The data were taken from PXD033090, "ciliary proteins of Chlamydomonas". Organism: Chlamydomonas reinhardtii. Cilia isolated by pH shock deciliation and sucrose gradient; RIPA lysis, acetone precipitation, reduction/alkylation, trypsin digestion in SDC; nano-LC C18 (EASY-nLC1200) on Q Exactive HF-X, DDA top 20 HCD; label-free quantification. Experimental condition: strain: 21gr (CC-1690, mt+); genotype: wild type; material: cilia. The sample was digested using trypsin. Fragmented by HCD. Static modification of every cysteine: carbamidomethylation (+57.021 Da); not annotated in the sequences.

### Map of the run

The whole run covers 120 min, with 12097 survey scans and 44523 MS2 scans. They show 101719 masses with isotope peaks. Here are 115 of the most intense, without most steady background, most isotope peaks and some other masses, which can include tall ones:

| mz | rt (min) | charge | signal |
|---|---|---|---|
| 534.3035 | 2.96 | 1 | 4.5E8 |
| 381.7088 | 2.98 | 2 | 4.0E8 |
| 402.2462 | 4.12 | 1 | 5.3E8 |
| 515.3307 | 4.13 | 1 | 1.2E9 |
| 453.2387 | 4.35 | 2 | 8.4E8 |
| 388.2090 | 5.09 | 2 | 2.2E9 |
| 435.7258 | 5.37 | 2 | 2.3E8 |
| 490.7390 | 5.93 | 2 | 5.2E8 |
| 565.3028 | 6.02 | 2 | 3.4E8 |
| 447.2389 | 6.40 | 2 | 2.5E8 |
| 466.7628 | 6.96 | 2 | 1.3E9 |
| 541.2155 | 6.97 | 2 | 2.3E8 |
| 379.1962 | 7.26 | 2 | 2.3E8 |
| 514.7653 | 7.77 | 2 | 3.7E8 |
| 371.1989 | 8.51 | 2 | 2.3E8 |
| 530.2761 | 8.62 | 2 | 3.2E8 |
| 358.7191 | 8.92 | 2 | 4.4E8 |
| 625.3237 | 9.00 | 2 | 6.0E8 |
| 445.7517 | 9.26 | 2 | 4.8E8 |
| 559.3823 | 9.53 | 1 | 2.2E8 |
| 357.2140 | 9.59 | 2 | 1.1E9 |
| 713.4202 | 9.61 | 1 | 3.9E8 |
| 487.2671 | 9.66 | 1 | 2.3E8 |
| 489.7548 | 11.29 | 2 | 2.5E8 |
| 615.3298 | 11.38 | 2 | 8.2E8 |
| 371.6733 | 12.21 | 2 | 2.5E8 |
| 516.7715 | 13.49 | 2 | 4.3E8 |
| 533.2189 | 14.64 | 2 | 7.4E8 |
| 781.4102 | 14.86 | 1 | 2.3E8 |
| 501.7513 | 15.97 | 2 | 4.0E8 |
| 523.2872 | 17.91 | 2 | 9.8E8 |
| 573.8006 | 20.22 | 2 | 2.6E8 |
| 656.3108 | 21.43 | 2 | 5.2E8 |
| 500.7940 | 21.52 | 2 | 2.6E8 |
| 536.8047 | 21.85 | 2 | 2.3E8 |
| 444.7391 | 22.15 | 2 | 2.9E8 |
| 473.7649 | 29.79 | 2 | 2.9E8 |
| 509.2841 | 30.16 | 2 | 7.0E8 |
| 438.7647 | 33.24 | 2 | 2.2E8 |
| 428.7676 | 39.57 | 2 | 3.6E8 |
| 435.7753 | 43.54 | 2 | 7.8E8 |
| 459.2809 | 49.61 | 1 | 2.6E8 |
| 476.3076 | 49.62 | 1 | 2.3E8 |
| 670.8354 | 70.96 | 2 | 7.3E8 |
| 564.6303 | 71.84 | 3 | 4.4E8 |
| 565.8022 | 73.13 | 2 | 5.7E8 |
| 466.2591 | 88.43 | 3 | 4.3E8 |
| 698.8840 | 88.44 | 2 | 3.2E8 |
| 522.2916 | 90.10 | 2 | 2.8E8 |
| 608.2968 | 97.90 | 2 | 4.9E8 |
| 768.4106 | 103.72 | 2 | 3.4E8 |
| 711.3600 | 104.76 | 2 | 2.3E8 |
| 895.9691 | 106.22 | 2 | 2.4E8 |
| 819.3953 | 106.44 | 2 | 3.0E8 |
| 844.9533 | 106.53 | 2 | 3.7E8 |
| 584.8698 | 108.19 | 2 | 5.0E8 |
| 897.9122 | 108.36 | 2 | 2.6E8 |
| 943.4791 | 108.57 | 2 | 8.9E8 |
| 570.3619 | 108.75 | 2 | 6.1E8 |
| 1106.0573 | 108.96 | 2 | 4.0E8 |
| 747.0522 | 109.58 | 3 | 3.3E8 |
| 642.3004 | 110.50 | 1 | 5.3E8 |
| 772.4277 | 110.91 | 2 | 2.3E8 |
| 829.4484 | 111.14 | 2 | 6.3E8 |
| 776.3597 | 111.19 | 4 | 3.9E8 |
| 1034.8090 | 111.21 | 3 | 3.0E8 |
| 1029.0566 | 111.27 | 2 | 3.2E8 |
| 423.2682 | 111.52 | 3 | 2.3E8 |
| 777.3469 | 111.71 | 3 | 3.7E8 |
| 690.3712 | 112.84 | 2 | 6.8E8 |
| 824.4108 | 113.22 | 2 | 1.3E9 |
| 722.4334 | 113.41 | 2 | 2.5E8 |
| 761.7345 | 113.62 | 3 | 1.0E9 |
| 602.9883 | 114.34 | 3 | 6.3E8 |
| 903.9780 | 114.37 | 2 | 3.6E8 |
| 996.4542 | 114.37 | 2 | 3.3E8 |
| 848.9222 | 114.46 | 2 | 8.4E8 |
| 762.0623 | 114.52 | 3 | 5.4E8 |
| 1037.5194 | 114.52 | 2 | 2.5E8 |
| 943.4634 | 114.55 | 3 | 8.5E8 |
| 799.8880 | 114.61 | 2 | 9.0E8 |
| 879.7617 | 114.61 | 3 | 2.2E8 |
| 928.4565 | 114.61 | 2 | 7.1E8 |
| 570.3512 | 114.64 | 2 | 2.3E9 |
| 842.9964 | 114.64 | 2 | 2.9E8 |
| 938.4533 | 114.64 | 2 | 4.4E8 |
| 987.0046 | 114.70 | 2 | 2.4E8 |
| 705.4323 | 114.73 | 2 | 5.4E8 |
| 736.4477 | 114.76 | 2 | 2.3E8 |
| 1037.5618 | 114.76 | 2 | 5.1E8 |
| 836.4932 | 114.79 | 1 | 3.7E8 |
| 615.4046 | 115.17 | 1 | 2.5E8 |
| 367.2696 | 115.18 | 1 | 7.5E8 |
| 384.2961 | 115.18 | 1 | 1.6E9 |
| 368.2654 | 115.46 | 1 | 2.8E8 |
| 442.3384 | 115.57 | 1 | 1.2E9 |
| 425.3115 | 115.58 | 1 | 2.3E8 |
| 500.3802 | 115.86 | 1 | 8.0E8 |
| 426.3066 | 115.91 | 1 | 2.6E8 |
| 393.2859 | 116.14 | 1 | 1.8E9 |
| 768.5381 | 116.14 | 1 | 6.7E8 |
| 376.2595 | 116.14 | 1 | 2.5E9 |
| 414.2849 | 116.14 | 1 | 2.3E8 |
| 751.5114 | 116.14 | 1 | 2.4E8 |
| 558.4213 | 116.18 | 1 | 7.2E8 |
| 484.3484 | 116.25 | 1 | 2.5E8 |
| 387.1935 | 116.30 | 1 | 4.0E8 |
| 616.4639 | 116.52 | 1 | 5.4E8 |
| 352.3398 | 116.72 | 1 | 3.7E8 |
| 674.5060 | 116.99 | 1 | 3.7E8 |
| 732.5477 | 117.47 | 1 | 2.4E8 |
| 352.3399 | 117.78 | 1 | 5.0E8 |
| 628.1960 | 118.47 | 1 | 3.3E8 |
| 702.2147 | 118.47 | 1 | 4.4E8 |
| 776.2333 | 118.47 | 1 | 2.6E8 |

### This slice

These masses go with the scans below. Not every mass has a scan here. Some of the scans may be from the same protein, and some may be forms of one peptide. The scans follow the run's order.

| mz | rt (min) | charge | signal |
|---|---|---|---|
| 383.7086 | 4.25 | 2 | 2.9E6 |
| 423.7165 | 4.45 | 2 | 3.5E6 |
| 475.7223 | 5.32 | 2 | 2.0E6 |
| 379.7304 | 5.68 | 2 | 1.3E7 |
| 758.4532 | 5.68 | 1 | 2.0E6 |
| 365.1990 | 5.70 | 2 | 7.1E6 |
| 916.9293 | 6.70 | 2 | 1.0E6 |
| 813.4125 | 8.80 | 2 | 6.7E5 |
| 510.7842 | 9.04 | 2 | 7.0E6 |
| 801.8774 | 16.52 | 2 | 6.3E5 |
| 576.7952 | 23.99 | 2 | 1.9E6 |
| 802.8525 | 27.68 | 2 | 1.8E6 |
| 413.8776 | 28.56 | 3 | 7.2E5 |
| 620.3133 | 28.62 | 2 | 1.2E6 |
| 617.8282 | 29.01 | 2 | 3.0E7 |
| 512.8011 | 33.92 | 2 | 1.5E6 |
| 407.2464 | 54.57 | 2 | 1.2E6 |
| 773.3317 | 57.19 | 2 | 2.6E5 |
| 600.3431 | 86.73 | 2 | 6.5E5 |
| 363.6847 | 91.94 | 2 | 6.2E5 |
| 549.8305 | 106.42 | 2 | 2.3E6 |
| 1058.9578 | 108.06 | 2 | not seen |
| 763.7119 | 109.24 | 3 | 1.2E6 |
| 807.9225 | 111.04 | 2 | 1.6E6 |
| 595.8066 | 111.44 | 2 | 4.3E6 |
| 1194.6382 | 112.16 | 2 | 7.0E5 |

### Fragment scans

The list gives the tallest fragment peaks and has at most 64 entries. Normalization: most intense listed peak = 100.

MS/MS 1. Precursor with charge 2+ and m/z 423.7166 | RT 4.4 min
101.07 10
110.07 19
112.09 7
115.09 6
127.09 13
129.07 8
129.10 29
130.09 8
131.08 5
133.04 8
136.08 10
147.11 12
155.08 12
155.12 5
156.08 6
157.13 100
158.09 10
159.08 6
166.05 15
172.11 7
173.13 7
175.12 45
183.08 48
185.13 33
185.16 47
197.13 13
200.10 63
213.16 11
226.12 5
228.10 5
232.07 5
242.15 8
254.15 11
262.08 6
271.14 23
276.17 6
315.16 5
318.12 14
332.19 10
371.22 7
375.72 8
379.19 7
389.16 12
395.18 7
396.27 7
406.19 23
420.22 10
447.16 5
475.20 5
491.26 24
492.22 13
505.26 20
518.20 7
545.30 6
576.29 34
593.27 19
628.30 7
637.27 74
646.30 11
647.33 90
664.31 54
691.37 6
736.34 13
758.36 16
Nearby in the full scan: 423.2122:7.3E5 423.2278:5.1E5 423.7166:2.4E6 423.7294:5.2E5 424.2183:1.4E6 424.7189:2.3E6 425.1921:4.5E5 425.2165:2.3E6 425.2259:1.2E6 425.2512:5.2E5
Peptide matches:
* AQAAVACR - high, 99%
Protein: Uncharacterized protein (CHLRE_12g546600v5, A8IYA1)
Peak assignments:
| m/z | ion |
|---|---|
| 175.12 | y1 |
| 406.19 | y3 |
| 505.26 | y4 |
| 576.29 | y5 |
| 647.33 | y6 |
| 200.10 | b2 |
| 271.14 | b3 |
| 158.09 | y1-17 |
| 318.12 | y2-17 |
| 389.16 | y3-17 |
| 758.36 | y7-17 |
| 183.08 | b2-17 |
| 172.11 | a2 |
| 242.15 | int. AAV |
| 101.07 | imm. Q |
| 112.09 | imm. R-17 |
| 133.04 | imm. C(cam) |

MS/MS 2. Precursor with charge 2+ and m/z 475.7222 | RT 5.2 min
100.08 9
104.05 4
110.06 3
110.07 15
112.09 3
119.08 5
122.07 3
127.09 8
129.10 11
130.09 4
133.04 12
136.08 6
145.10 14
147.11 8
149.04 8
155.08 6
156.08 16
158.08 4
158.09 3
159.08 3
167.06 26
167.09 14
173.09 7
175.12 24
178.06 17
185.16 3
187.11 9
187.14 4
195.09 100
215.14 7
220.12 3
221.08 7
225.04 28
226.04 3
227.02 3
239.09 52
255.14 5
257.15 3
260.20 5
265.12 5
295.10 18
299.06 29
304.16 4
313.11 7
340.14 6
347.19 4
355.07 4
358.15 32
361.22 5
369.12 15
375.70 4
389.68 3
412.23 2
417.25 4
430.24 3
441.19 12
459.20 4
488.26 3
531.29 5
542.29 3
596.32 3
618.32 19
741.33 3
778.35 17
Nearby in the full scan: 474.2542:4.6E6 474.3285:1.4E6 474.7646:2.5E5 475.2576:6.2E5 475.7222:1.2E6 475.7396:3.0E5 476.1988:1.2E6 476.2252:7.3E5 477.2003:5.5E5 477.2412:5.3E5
Peptide matches:
* ATCSNLER - high, 99%
Protein: Uncharacterized protein (CHLRE_07g321400v5, A0A2K3DJ22)
Peak assignments:
| m/z | ion |
|---|---|
| 175.12 | y1 |
| 304.16 | y2 |
| 417.25 | y3 |
| 531.29 | y4 |
| 618.32 | y5 |
| 778.35 | y6 |
| 389.68 | y6^2 |
| 173.09 | b2 |
| 158.09 | y1-17 |
| 155.08 | b2-18 |
| 145.10 | a2 |
| 112.09 | imm. R-17 |
| 133.04 | imm. C(cam) |

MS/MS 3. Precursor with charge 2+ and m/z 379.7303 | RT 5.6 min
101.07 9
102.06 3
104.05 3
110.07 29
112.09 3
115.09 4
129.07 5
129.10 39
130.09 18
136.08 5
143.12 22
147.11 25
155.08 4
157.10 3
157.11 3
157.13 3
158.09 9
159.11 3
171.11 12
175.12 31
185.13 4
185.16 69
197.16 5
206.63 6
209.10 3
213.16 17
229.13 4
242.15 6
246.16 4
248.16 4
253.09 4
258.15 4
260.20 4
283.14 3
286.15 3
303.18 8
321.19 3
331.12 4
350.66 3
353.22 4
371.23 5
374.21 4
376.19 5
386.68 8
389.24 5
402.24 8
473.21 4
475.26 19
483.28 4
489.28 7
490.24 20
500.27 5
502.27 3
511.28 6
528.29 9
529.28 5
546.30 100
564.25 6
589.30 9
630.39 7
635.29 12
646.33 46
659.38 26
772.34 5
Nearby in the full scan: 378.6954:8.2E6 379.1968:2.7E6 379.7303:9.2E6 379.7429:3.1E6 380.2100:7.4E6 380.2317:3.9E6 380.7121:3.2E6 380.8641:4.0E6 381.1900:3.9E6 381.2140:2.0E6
Peptide matches:
* VLATQAR - high, 99%
Protein: Uncharacterized protein (CHLRE_07g321400v5, A0A2K3DJ22)
Peak assignments:
| m/z | ion |
|---|---|
| 175.12 | y1 |
| 246.16 | y2 |
| 374.21 | y3 |
| 475.26 | y4 |
| 546.30 | y5 |
| 659.38 | y6 |
| 213.16 | b2 |
| 157.11 | y1-18 |
| 158.09 | y1-17 |
| 229.13 | y2-17 |
| 528.29 | y5-18 |
| 321.19 | y6-18^2 |
| 185.16 | a2 |
| 157.13 | int. LA-28 |
| 185.13 | int. LA |
| 101.07 | imm. Q |
| 112.09 | imm. R-17 |

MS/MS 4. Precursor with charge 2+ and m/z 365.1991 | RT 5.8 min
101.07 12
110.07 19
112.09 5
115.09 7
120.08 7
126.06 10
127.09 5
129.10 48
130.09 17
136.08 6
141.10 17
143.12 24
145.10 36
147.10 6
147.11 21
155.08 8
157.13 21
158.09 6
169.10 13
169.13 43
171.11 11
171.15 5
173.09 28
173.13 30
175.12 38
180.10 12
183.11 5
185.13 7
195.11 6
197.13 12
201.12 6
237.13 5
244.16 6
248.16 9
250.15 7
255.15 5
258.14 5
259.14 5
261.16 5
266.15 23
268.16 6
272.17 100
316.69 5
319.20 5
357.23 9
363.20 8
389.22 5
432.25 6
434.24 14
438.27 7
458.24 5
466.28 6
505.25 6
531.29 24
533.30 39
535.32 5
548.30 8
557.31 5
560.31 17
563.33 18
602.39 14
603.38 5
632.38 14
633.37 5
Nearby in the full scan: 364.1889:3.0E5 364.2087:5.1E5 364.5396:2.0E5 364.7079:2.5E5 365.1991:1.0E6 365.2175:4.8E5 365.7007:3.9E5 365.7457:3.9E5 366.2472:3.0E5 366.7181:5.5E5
Peptide matches:
* TAAPGANK - medium, 70%
Protein: Uncharacterized protein (CHLRE_10g447735v5, A0A2K3DAY4), if the peptide is right
Peak assignments:
| m/z | ion |
|---|---|
| 147.11 | y1 |
| 261.16 | y2 |
| 389.22 | y4 |
| 195.11 | y4^2 |
| 557.31 | y6 |
| 173.09 | b2 |
| 129.10 | y1-18 |
| 130.09 | y1-17 |
| 155.08 | b2-18 |
| 145.10 | a2 |

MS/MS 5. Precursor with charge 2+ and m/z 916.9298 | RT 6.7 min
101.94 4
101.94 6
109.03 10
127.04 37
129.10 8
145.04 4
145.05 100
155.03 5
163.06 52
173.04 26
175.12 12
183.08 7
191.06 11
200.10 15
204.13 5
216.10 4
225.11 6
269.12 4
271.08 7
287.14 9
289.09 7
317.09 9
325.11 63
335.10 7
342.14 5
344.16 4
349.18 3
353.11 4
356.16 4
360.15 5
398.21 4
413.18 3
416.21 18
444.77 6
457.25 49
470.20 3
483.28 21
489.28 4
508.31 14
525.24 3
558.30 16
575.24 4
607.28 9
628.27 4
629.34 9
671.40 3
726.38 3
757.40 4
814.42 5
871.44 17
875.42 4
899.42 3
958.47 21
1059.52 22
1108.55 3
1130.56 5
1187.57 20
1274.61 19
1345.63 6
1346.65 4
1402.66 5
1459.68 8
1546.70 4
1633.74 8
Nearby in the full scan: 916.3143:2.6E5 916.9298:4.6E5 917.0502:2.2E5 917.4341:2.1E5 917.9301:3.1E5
Peptide matches:
* AQSSGGASGATSGGGAATPGGAR - high, 99%
Protein: Uncharacterized protein (CHLRE_01g046324v5, A0A2K3E7R8)
Peak assignments:
| m/z | ion |
|---|---|
| 175.12 | y1 |
| 457.25 | y5 |
| 558.30 | y6 |
| 629.34 | y7 |
| 757.40 | y9 |
| 814.42 | y10 |
| 871.44 | y11 |
| 958.47 | y12 |
| 1059.52 | y13 |
| 1130.56 | y14 |
| 1187.57 | y15 |
| 1274.61 | y16 |
| 1345.63 | y17 |
| 1402.66 | y18 |
| 1459.68 | y19 |
| 1546.70 | y20 |
| 1633.74 | y21 |
| 200.10 | b2 |
| 287.14 | b3 |
| 183.08 | b2-17 |
| 269.12 | b3-18 |
| 356.16 | b4-18 |
| 413.18 | b5-18 |
| 470.20 | b6-18 |
| 628.27 | b8-18 |
| 216.10 | int. GAS |
| 360.15 | int. QSSG |

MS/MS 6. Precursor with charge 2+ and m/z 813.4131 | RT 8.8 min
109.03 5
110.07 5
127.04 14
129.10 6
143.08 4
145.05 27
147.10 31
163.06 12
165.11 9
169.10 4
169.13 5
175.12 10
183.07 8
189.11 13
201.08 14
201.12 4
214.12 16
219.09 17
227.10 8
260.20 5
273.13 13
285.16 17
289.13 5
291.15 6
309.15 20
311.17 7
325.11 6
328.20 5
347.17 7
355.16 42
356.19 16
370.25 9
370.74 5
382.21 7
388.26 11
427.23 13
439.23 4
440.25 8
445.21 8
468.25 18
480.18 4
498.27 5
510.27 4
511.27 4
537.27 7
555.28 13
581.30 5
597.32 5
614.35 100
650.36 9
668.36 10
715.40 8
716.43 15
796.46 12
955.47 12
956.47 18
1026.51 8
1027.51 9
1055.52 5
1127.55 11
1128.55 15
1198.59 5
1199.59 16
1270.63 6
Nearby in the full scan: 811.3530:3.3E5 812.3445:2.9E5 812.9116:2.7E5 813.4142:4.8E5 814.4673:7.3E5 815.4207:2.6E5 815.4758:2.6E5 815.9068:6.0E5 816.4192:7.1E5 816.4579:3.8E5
Peptide matches:
* AAAAAAATAGGGAATASAHR selected as M+1 - fairly high, 90%
Protein: Uncharacterized protein (CHLRE_01g046324v5, A0A2K3E7R8)
Peak assignments:
| m/z | ion |
|---|---|
| 175.12 | y1 |
| 955.47 | y11 |
| 1026.51 | y12 |
| 1127.55 | y13 |
| 1198.59 | y14 |
| 143.08 | b2 |
| 214.12 | b3 |
| 285.16 | b4 |
| 356.19 | b5 |
| 427.23 | b6 |
| 498.27 | b7 |
| 555.28 | y13-18^2 |
| 581.30 | b8-18 |
| 328.20 | a5 |
| 110.07 | imm. H |
| 956.47 | y11 13C |
| 1027.51 | y12 13C |
| 1128.55 | y13 13C |
| 1199.59 | y14 13C |

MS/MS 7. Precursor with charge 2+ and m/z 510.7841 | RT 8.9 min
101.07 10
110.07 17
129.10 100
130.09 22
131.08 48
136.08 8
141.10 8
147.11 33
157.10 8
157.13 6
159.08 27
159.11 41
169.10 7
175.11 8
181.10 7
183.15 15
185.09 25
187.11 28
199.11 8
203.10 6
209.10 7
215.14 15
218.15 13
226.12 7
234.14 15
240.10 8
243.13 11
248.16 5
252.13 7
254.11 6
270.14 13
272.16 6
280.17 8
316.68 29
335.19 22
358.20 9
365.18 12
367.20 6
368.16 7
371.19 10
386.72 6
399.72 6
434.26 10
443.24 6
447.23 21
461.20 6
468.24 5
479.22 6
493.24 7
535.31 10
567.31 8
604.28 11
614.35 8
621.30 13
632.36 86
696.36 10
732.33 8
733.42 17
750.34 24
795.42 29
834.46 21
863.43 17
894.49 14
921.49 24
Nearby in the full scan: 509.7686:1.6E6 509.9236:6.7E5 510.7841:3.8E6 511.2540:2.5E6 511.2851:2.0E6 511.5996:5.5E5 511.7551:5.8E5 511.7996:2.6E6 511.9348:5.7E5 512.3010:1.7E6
Peptide matches:
* VSTTPTVSTK - high, 99%
Protein: Uncharacterized protein (CHLRE_07g321400v5, A0A2K3DJ22)
Peak assignments:
| m/z | ion |
|---|---|
| 147.11 | y1 |
| 248.16 | y2 |
| 335.19 | y3 |
| 434.26 | y4 |
| 535.31 | y5 |
| 632.36 | y6 |
| 316.68 | y6^2 |
| 733.42 | y7 |
| 834.46 | y8 |
| 921.49 | y9 |
| 187.11 | b2 |
| 129.10 | y1-18 |
| 130.09 | y1-17 |
| 614.35 | y6-18 |
| 358.20 | y7-18^2 |
| 169.10 | b2-18 |
| 270.14 | b3-18 |
| 371.19 | b4-18 |
| 468.24 | b5-18 |
| 159.11 | a2 |
Likely also present: SALEQQMSK [z=2] - b2 159.08, y2 234.14, y3 365.18, y4 493.24, y5 621.30, y6 750.34, y7 863.43

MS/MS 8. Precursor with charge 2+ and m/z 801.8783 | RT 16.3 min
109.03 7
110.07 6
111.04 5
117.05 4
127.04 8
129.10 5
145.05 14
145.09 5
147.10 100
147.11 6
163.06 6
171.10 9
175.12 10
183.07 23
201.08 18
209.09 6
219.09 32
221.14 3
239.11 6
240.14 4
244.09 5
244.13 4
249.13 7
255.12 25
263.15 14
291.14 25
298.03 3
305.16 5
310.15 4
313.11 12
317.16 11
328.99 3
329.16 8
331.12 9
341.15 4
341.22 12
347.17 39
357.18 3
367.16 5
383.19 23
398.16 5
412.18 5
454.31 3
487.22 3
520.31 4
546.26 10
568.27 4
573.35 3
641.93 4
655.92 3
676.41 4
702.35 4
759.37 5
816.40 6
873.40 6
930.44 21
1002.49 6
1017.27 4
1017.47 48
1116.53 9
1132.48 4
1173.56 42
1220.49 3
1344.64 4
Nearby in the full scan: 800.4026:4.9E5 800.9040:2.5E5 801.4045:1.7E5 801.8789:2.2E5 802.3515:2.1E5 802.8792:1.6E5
Peptide matches:
* GDASVGVSGGGGGVGAGGER - high, 99%
Protein: Uncharacterized protein (CHLRE_03g144544v5, A0A2K3DV43)
Peak assignments:
| m/z | ion |
|---|---|
| 175.12 | y1 |
| 546.26 | y6 |
| 702.35 | y8 |
| 759.37 | y9 |
| 816.40 | y10 |
| 930.44 | y12 |
| 1017.47 | y13 |
| 1116.53 | y14 |
| 1173.56 | y15 |
| 244.09 | b3 |
| 331.12 | b4 |
| 487.22 | b6 |
| 313.11 | b4-18 |
| 412.18 | b5-18 |
| 568.27 | b7-18 |
| 244.13 | int. SVG |

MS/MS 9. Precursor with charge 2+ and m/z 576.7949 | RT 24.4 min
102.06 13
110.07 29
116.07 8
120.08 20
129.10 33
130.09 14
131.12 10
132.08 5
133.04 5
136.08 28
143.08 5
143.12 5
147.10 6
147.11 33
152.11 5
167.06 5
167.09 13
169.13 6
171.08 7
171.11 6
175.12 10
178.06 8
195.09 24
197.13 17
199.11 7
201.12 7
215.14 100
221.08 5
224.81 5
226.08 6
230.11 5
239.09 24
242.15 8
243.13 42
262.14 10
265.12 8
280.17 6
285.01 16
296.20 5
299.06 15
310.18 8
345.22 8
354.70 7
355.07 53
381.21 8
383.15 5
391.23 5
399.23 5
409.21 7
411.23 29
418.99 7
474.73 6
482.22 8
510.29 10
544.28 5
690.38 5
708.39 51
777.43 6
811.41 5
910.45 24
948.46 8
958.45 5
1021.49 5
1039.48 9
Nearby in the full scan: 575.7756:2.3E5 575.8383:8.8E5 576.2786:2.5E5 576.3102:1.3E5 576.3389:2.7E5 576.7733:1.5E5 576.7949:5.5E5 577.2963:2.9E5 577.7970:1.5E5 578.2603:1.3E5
Peptide matches:
* LESDPTVTYK - high, 99%
Protein: Uncharacterized protein (CHLRE_07g321400v5, A0A2K3DJ22)
Peak assignments:
| m/z | ion |
|---|---|
| 147.11 | y1 |
| 310.18 | y2 |
| 411.23 | y3 |
| 510.29 | y4 |
| 708.39 | y6 |
| 354.70 | y6^2 |
| 910.45 | y8 |
| 1039.48 | y9 |
| 243.13 | b2 |
| 129.10 | y1-18 |
| 130.09 | y1-17 |
| 690.38 | y6-18 |
| 1021.49 | y9-18 |
| 215.14 | a2 |
| 171.11 | int. PT-28 |
| 199.11 | int. PT |
| 201.12 | int. TV |
| 265.12 | int. TY |
| 399.23 | int. PTVT |
| 102.06 | imm. E |
| 136.08 | imm. Y |

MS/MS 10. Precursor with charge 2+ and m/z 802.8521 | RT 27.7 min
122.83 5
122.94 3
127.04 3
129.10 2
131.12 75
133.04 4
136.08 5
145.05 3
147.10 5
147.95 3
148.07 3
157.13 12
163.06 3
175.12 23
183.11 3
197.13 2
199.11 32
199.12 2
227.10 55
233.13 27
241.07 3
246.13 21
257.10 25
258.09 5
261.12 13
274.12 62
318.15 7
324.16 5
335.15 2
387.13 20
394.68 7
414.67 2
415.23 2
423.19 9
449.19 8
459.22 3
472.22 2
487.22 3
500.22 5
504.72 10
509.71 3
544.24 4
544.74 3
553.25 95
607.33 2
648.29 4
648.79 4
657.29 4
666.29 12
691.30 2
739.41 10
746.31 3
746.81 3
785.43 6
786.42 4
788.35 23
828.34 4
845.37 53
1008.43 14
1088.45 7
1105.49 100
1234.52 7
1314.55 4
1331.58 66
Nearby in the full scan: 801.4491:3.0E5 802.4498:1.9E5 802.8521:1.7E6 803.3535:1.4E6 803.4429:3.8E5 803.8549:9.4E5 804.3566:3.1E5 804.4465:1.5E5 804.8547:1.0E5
Peptide matches:
* LCPEPYGPNQNCR - high, 99%
Protein: Uncharacterized protein (CHLRE_07g321400v5, A0A2K3DJ22)
Peak assignments:
| m/z | ion |
|---|---|
| 175.12 | y1 |
| 335.15 | y2 |
| 449.19 | y3 |
| 691.30 | y5 |
| 788.35 | y6 |
| 394.68 | y6^2 |
| 845.37 | y7 |
| 423.19 | y7^2 |
| 1008.43 | y8 |
| 504.72 | y8^2 |
| 1105.49 | y9 |
| 553.25 | y9^2 |
| 1234.52 | y10 |
| 1331.58 | y11 |
| 666.29 | y11^2 |
| 746.31 | y12^2 |
| 274.12 | b2 |
| 500.22 | b4 |
| 828.34 | y7-17 |
| 414.67 | y7-17^2 |
| 1088.45 | y9-17 |
| 544.74 | y9-17^2 |
| 1314.55 | y11-17 |
| 657.29 | y11-18^2 |
| 246.13 | a2 |
| 472.22 | a4 |
| 199.11 | int. PE-28 |
| 227.10 | int. PE |
| 233.13 | int. PY-28 |
| 261.12 | int. PY |
| 318.15 | int. PYG |
| 324.16 | int. PEP |
| 387.13 | int. CPE |
| 487.22 | int. PEPY |
| 544.24 | int. PEPYG |
| 133.04 | imm. C(cam) |
| 136.08 | imm. Y |
| 746.81 | y12^2 13C |

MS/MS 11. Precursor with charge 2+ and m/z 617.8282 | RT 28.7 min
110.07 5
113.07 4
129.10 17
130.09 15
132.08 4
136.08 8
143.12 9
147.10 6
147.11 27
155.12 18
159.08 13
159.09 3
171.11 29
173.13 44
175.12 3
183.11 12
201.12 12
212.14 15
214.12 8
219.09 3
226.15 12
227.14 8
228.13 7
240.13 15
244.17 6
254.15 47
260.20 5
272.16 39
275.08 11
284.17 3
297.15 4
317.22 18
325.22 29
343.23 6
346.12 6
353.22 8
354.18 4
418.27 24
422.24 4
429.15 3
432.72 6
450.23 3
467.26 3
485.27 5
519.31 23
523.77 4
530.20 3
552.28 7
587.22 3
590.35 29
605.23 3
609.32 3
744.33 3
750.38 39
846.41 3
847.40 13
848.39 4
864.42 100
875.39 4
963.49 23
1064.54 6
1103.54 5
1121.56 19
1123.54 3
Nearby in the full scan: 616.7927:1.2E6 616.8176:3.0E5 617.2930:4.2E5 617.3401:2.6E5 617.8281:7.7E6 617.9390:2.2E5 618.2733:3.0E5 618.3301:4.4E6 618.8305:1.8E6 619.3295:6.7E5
Peptide matches: no confident match

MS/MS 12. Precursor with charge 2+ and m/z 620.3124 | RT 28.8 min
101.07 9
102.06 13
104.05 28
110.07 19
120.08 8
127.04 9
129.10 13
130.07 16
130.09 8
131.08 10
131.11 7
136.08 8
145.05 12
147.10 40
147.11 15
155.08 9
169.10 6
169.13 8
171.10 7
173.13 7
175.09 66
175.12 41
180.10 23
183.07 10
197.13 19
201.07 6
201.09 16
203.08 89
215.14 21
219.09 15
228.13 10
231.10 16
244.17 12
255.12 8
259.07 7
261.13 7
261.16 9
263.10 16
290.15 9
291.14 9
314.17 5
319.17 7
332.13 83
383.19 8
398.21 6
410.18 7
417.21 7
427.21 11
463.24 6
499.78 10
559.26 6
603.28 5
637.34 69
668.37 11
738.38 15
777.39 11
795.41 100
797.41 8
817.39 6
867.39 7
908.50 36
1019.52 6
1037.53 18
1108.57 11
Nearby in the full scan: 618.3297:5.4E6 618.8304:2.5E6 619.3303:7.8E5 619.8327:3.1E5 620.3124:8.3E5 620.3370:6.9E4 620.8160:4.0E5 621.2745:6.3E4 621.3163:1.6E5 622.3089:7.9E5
Peptide matches:
* MAEIGTPIHDR - high, 99%
Protein: Uncharacterized protein (CHLRE_12g546600v5, A8IYA1)
Peak assignments:
| m/z | ion |
|---|---|
| 175.12 | y1 |
| 290.15 | y2 |
| 427.21 | y3 |
| 637.34 | y5 |
| 319.17 | y5^2 |
| 738.38 | y6 |
| 795.41 | y7 |
| 398.21 | y7^2 |
| 908.50 | y8 |
| 1037.53 | y9 |
| 1108.57 | y10 |
| 203.08 | b2 |
| 332.13 | b3 |
| 603.28 | b6 |
| 410.18 | y3-17 |
| 777.39 | y7-18 |
| 1019.52 | y9-18 |
| 175.09 | a2 |
| 201.09 | int. AE |
| 314.17 | int. AEI |
| 102.06 | imm. E |
| 104.05 | imm. M |
| 110.07 | imm. H |

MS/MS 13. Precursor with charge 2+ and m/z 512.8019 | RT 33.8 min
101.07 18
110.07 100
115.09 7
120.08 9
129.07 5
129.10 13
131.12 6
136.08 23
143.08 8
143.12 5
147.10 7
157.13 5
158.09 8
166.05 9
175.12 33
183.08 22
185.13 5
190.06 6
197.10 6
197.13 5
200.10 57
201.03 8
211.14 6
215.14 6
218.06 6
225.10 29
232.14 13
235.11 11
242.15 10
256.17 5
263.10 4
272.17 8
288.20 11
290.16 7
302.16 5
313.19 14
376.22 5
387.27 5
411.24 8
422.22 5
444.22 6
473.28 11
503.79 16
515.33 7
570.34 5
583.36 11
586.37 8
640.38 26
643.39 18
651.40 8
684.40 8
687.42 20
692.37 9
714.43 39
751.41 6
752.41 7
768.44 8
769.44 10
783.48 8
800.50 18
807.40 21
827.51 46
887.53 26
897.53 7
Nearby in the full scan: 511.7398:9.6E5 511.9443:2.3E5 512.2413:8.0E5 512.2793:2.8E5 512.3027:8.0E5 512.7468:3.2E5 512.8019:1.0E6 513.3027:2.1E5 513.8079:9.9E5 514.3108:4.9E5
Peptide matches:
* HSITIGLAGR - high, 99%
Protein: RNA helicase (CHLRE_10g427700v5, A0A2K3D9L7)
Peak assignments:
| m/z | ion |
|---|---|
| 175.12 | y1 |
| 232.14 | y2 |
| 473.28 | y5 |
| 586.37 | y6 |
| 687.42 | y7 |
| 800.50 | y8 |
| 887.53 | y9 |
| 225.10 | b2 |
| 158.09 | y1-17 |
| 783.48 | y8-17 |
| 197.10 | a2 |
| 503.79 | prec-18^2 |
| 242.15 | int. GLA |
| 110.07 | imm. H |

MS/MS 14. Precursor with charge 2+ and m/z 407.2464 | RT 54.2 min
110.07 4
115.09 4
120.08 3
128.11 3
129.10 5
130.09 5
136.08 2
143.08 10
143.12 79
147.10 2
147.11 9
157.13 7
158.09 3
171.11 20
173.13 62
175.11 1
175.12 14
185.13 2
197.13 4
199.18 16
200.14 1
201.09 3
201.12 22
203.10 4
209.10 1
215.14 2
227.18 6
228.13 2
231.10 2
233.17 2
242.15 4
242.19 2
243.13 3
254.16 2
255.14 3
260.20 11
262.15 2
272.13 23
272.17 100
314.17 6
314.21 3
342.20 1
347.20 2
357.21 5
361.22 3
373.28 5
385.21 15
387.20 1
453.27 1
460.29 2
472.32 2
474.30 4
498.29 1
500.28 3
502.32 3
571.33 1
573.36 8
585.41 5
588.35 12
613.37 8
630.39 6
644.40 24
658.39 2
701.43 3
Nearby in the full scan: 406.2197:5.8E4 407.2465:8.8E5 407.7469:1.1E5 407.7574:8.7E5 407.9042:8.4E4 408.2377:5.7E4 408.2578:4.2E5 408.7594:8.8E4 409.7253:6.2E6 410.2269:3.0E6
Peptide matches:
* ISLIDPR - fairly high, 85%
* SILDLPR - very low, 10%
The fragments do not clearly separate these candidates.
Protein: Splicing factor 3A subunit 1 (CHLRE_06g307450v5, A0A2K3DRF1)
Peak assignments, assuming the first:
| m/z | ion |
|---|---|
| 175.12 | y1 |
| 272.17 | y2 |
| 387.20 | y3 |
| 500.28 | y4 |
| 613.37 | y5 |
| 201.12 | b2 |
| 314.21 | b3 |
| 158.09 | y1-17 |
| 254.16 | y2-18 |
| 255.14 | y2-17 |
| 173.13 | a2 |
| 342.20 | int. LID |

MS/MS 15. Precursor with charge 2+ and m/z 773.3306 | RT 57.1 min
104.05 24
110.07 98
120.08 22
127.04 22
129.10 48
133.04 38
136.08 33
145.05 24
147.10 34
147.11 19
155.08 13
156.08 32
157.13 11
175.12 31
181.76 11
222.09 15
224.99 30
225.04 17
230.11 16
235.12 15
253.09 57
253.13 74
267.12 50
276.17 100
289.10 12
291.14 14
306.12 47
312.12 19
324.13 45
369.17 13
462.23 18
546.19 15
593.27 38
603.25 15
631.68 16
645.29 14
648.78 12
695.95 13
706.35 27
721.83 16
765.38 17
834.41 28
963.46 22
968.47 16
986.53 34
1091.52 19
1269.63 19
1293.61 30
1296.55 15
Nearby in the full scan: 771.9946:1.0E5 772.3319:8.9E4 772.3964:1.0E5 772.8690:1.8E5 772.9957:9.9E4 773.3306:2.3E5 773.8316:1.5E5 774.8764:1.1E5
Peptide matches:
* MYCQEQLMADTR - high, 99%
Protein: Uncharacterized protein (CHLRE_01g046324v5, A0A2K3E7R8)
Peak assignments:
| m/z | ion |
|---|---|
| 175.12 | y1 |
| 276.17 | y2 |
| 462.23 | y4 |
| 593.27 | y5 |
| 706.35 | y6 |
| 834.41 | y7 |
| 963.46 | y8 |
| 1091.52 | y9 |
| 267.12 | a2 |
| 104.05 | imm. M |
| 133.04 | imm. C(cam) |
| 136.08 | imm. Y |

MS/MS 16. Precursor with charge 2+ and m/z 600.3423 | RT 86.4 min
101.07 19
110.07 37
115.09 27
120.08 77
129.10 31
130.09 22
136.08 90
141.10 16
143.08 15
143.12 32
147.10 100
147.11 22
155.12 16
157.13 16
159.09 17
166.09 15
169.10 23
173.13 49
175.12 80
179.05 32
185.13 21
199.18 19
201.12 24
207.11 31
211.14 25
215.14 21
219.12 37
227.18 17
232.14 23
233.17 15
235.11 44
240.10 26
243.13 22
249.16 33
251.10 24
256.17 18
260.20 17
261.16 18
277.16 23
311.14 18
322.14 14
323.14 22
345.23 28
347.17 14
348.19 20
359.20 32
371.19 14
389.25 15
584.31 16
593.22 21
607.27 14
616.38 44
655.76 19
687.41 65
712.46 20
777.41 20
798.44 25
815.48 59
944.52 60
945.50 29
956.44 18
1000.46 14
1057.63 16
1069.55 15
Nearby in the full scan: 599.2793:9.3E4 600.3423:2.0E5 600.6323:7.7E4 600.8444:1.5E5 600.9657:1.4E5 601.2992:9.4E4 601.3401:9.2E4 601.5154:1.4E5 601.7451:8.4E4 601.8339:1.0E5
Peptide matches:
* AAIEQASALLGR - high, 99%
Protein: Uncharacterized protein (CHLRE_01g046324v5, A0A2K3E7R8)
Peak assignments:
| m/z | ion |
|---|---|
| 175.12 | y1 |
| 232.14 | y2 |
| 345.23 | y3 |
| 616.38 | y6 |
| 687.41 | y7 |
| 815.48 | y8 |
| 944.52 | y9 |
| 143.08 | b2 |
| 256.17 | b3 |
| 584.31 | b6 |
| 798.44 | y8-17 |
| 115.09 | a2 |
| 371.19 | int. IEQ |
| 101.07 | imm. Q |

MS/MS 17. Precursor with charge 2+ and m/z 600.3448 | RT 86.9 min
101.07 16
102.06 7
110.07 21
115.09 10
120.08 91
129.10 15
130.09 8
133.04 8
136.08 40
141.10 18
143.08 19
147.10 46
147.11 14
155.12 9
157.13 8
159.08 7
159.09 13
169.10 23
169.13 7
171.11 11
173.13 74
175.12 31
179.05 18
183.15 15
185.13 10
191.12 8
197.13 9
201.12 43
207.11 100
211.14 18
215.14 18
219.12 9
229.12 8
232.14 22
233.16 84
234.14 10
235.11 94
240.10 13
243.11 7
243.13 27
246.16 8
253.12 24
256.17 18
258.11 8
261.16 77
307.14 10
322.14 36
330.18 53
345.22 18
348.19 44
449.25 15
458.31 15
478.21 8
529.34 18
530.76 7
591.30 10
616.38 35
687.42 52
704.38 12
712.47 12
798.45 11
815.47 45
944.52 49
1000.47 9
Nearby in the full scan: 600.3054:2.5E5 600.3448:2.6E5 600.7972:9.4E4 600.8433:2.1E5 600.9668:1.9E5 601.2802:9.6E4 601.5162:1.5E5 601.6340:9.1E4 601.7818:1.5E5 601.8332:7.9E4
Same precursor as scan 16. Shared peaks include that scan's b3, y1, y2, y3, y6, y7, y8 and y9.
Peptide matches:
* AAIEQASALLGR - high, 99%
Protein: Uncharacterized protein (CHLRE_01g046324v5, A0A2K3E7R8)
Peak assignments:
| m/z | ion |
|---|---|
| 175.12 | y1 |
| 232.14 | y2 |
| 345.22 | y3 |
| 458.31 | y4 |
| 529.34 | y5 |
| 616.38 | y6 |
| 687.42 | y7 |
| 815.47 | y8 |
| 944.52 | y9 |
| 143.08 | b2 |
| 256.17 | b3 |
| 798.45 | y8-17 |
| 115.09 | a2 |
| 101.07 | imm. Q |
| 102.06 | imm. E |

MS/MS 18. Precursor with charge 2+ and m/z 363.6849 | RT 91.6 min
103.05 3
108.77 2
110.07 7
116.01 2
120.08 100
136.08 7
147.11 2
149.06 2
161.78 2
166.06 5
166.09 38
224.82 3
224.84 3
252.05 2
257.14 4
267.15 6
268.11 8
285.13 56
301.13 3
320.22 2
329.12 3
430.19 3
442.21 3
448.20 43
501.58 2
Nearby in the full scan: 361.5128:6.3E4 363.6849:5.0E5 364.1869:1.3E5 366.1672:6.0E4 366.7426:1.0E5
Peptide matches: unidentified

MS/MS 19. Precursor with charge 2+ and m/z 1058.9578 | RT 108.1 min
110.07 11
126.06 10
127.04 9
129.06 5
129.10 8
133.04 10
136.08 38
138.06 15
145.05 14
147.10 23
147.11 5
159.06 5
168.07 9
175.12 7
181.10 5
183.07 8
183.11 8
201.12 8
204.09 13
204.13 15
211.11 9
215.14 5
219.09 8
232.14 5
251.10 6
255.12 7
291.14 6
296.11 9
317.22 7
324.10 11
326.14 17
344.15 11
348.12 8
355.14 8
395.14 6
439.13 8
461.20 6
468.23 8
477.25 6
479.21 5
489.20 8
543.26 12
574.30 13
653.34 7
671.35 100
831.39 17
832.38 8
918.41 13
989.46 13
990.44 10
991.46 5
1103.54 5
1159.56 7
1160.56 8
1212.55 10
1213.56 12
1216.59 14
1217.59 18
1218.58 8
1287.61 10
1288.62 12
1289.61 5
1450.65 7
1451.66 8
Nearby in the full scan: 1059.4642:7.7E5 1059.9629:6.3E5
Peptide matches:
* EVDYCYAGGLASCPPCLGK - high, 99%
Protein: Uncharacterized protein (CHLRE_07g321400v5, A0A2K3DJ22)
Peak assignments:
| m/z | ion |
|---|---|
| 147.11 | y1 |
| 204.13 | y2 |
| 317.22 | y3 |
| 477.25 | y4 |
| 574.30 | y5 |
| 671.35 | y6 |
| 831.39 | y7 |
| 918.41 | y8 |
| 989.46 | y9 |
| 1159.56 | y11 |
| 1216.59 | y12 |
| 1287.61 | y13 |
| 344.15 | b3 |
| 129.10 | y1-18 |
| 543.26 | y10-17^2 |
| 211.11 | b2-18 |
| 326.14 | b3-18 |
| 489.20 | b4-18 |
| 201.12 | a2 |
| 296.11 | int. YC-28 |
| 324.10 | int. YC |
| 355.14 | int. CPP |
| 395.14 | int. CYA |
| 439.13 | int. DYC |
| 468.23 | int. PPCL |
| 133.04 | imm. C(cam) |
| 136.08 | imm. Y |
| 1160.56 | y11 13C |
| 1217.59 | y12 13C |
| 1288.62 | y13 13C |

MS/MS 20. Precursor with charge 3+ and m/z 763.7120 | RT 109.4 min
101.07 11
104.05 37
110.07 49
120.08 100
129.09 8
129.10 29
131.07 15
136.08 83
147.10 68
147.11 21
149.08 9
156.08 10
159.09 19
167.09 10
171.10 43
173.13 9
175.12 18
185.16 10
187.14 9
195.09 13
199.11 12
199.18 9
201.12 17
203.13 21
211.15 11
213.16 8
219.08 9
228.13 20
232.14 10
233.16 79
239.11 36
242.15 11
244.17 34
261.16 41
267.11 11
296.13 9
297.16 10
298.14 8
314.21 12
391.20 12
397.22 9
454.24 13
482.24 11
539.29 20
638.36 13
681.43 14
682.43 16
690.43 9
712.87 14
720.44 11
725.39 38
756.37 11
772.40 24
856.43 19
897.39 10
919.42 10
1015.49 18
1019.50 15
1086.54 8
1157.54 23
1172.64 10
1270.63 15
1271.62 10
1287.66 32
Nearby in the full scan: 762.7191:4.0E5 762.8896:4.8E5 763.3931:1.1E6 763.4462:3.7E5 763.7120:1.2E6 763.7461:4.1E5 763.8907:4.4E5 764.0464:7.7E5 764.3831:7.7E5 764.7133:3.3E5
Peptide matches:
* FLLNMQHSEGIYMSVTGHPK - fairly high, 90%
Protein: Uncharacterized protein (CHLRE_07g321400v5, A0A2K3DJ22)
Peak assignments:
| m/z | ion |
|---|---|
| 147.11 | y1 |
| 244.17 | y2 |
| 539.29 | y5 |
| 638.36 | y6 |
| 725.39 | y7 |
| 1019.50 | y9 |
| 261.16 | b2 |
| 1157.54 | b10 |
| 1270.63 | b11 |
| 129.10 | y1-18 |
| 233.16 | a2 |
| 167.09 | int. GH-28 |
| 173.13 | int. VT-28 |
| 195.09 | int. GH |
| 201.12 | int. VT |
| 219.08 | int. MS |
| 228.13 | int. LN |
| 296.13 | int. TGH |
| 101.07 | imm. Q |
| 104.05 | imm. M |
| 110.07 | imm. H |
| 120.08 | imm. F |
| 136.08 | imm. Y |

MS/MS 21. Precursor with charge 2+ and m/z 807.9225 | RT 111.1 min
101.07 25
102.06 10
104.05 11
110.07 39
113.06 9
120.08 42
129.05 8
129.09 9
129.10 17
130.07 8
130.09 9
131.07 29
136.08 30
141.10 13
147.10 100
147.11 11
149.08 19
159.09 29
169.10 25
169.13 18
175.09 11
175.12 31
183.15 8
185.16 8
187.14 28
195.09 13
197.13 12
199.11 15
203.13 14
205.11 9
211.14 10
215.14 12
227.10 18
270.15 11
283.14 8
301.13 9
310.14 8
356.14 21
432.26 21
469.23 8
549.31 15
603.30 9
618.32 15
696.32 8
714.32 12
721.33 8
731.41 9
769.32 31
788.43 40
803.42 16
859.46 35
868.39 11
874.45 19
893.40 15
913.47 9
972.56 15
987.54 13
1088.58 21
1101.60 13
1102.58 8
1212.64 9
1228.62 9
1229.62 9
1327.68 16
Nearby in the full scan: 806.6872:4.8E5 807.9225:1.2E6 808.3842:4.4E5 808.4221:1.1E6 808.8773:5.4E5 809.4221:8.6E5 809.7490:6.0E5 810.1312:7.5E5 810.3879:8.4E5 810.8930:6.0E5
Peptide matches:
* VSTPEELAGLADGSIR - high, 99%
Protein: DUF924 domain-containing protein (CHLRE_07g329650v5, A0A2K3DJU8)
Peak assignments:
| m/z | ion |
|---|---|
| 175.12 | y1 |
| 432.26 | y4 |
| 618.32 | y6 |
| 731.41 | y7 |
| 788.43 | y8 |
| 859.46 | y9 |
| 972.56 | y10 |
| 1101.60 | y11 |
| 1327.68 | y13 |
| 169.10 | b2-18 |
| 270.15 | b3-18 |
| 356.14 | int. PEE |
| 469.23 | int. PEEL |
| 102.06 | imm. E |

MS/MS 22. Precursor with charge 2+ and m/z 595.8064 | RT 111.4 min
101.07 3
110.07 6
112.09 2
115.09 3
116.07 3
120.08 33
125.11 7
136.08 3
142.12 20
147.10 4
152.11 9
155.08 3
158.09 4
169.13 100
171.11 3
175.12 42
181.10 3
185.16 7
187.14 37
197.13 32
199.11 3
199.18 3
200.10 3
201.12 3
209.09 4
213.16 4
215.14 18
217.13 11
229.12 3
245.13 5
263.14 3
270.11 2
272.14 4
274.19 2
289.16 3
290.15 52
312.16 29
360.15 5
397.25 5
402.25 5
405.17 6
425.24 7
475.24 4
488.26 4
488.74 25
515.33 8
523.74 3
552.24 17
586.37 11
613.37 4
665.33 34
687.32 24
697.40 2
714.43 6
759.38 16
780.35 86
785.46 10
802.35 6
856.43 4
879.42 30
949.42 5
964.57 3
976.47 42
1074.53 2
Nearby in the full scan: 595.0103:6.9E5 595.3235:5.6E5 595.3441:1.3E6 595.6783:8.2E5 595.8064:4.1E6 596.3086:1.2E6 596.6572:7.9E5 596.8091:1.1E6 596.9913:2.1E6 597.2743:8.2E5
Peptide matches:
* LTPVDLFDDR - high, 99%
Protein: Oxygen-evolving enhancer protein 3, chloroplastic (PSBQ, P12852)
Peak assignments:
| m/z | ion |
|---|---|
| 175.12 | y1 |
| 290.15 | y2 |
| 405.17 | y3 |
| 552.24 | y4 |
| 665.33 | y5 |
| 780.35 | y6 |
| 879.42 | y7 |
| 976.47 | y8 |
| 488.74 | y8^2 |
| 215.14 | b2 |
| 158.09 | y1-17 |
| 272.14 | y2-18 |
| 197.13 | b2-18 |
| 187.14 | a2 |
| 171.11 | int. TP-28 |
| 181.10 | int. TP-18 |
| 199.11 | int. TP |
| 201.12 | int. DL-28 |
| 229.12 | int. DL |
| 312.16 | int. PVD |
| 425.24 | int. PVDL |
| 112.09 | imm. R-17 |
| 120.08 | imm. F |

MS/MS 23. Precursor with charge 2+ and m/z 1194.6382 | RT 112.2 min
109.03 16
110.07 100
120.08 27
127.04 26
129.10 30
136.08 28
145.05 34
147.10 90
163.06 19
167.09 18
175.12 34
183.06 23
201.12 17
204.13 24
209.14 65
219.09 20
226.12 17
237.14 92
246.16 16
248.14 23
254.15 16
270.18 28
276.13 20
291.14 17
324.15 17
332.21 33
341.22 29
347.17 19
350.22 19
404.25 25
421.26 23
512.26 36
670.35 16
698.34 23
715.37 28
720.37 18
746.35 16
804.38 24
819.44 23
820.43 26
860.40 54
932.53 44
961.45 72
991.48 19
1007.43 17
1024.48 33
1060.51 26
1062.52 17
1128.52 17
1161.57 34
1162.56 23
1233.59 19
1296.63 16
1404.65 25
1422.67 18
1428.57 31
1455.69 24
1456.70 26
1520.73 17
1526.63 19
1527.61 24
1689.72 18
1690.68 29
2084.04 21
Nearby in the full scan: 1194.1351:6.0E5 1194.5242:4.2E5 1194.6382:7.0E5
Peptide matches:
* GVLALQTIAVTN(+0.98)QDTSGNTVTVGK - very low, 20%
* GVLALQTIAVTNQDTSGN(+0.98)TVTVGK - very low, 5%
* GVLALQTIAVTNQ(+0.98)DTSGNTVTVGK - very low, 5%
Positional isomers that this scan does not fully resolve.
Protein: Uncharacterized protein (CHLRE_07g321400v5, A0A2K3DJ22), if the peptide is right
Peak assignments, assuming the first:
| m/z | ion |
|---|---|
| 204.13 | y2 |
| 404.25 | y4 |
| 1422.67 | y14 |
| 270.18 | b3 |
| 341.22 | b4 |
| 1404.65 | y14-18 |
| 129.10 | a2 |

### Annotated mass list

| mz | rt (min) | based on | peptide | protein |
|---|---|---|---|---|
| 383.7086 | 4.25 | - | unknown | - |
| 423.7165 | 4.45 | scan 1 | AQAAVACR | Uncharacterized protein (A8IYA1) |
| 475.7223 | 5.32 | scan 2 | ATCSNLER | Uncharacterized protein (A0A2K3DJ22) |
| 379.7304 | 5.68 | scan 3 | VLATQAR | Uncharacterized protein (A0A2K3DJ22) |
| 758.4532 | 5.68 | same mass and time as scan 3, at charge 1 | VLATQAR | Uncharacterized protein (A0A2K3DJ22) |
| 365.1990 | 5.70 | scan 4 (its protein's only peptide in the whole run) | TAAPGANK (uncertain) | Uncharacterized protein (A0A2K3DAY4), if the peptide is right (rests on one peptide) |
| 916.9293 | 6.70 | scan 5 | AQSSGGASGATSGGGAATPGGAR | Uncharacterized protein (A0A2K3E7R8) |
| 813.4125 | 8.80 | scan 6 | AAAAAAATAGGGAATASAHR selected as M+1 | Uncharacterized protein (A0A2K3E7R8) |
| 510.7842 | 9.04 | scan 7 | VSTTPTVSTK | Uncharacterized protein (A0A2K3DJ22) |
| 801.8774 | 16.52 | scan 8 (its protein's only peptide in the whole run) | GDASVGVSGGGGGVGAGGER | Uncharacterized protein (A0A2K3DV43) (rests on one peptide) |
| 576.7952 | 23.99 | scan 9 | LESDPTVTYK | Uncharacterized protein (A0A2K3DJ22) |
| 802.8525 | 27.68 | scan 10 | LCPEPYGPNQNCR | Uncharacterized protein (A0A2K3DJ22) |
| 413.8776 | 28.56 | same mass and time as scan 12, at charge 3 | MAEIGTPIHDR | Uncharacterized protein (A8IYA1) |
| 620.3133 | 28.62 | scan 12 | MAEIGTPIHDR | Uncharacterized protein (A8IYA1) |
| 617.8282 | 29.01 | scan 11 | unknown | - |
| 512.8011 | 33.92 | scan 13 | HSITIGLAGR | RNA helicase (A0A2K3D9L7) |
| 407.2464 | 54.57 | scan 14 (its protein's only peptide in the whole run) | ISLIDPR | Splicing factor 3A subunit 1 (A0A2K3DRF1) (rests on one peptide) |
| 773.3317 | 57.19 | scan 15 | MYCQEQLMADTR | Uncharacterized protein (A0A2K3E7R8) |
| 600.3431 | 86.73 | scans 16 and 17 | AAIEQASALLGR | Uncharacterized protein (A0A2K3E7R8) |
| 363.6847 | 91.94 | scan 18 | unknown | - |
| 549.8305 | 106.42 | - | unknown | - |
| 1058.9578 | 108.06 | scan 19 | EVDYCYAGGLASCPPCLGK | Uncharacterized protein (A0A2K3DJ22) |
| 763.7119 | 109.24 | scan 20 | FLLNMQHSEGIYMSVTGHPK | Uncharacterized protein (A0A2K3DJ22) |
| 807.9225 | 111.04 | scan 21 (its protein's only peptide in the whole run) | VSTPEELAGLADGSIR | DUF924 domain-containing protein (A0A2K3DJU8) (rests on one peptide) |
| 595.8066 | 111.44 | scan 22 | LTPVDLFDDR | PSBQ |
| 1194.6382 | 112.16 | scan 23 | GVLALQTIAVTN(+0.98)QDTSGNTVTVGK (only a guess) | Uncharacterized protein (A0A2K3DJ22), if the peptide is right |

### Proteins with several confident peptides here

- Scans 1 and 12: 2 peptides of Uncharacterized protein (CHLRE_12g546600v5, A8IYA1). These scans cover residues 266-273 and 339-349 of its 363 residues.
- Scans 2, 3, 7, 9, 10, 19 and 20: 7 peptides of Uncharacterized protein (CHLRE_07g321400v5, A0A2K3DJ22). These scans cover residues 317-336, 424-442, 618-627, 1282-1289, 1299-1318 and 1413-1422 of its 1914 residues. Scan 23 may belong here too.
- Scans 5, 6, 15, 16 and 17: 4 peptides of Uncharacterized protein (CHLRE_01g046324v5, A0A2K3E7R8). These scans cover residues 73-84, 297-308, 406-425 and 864-886 of its 1108 residues.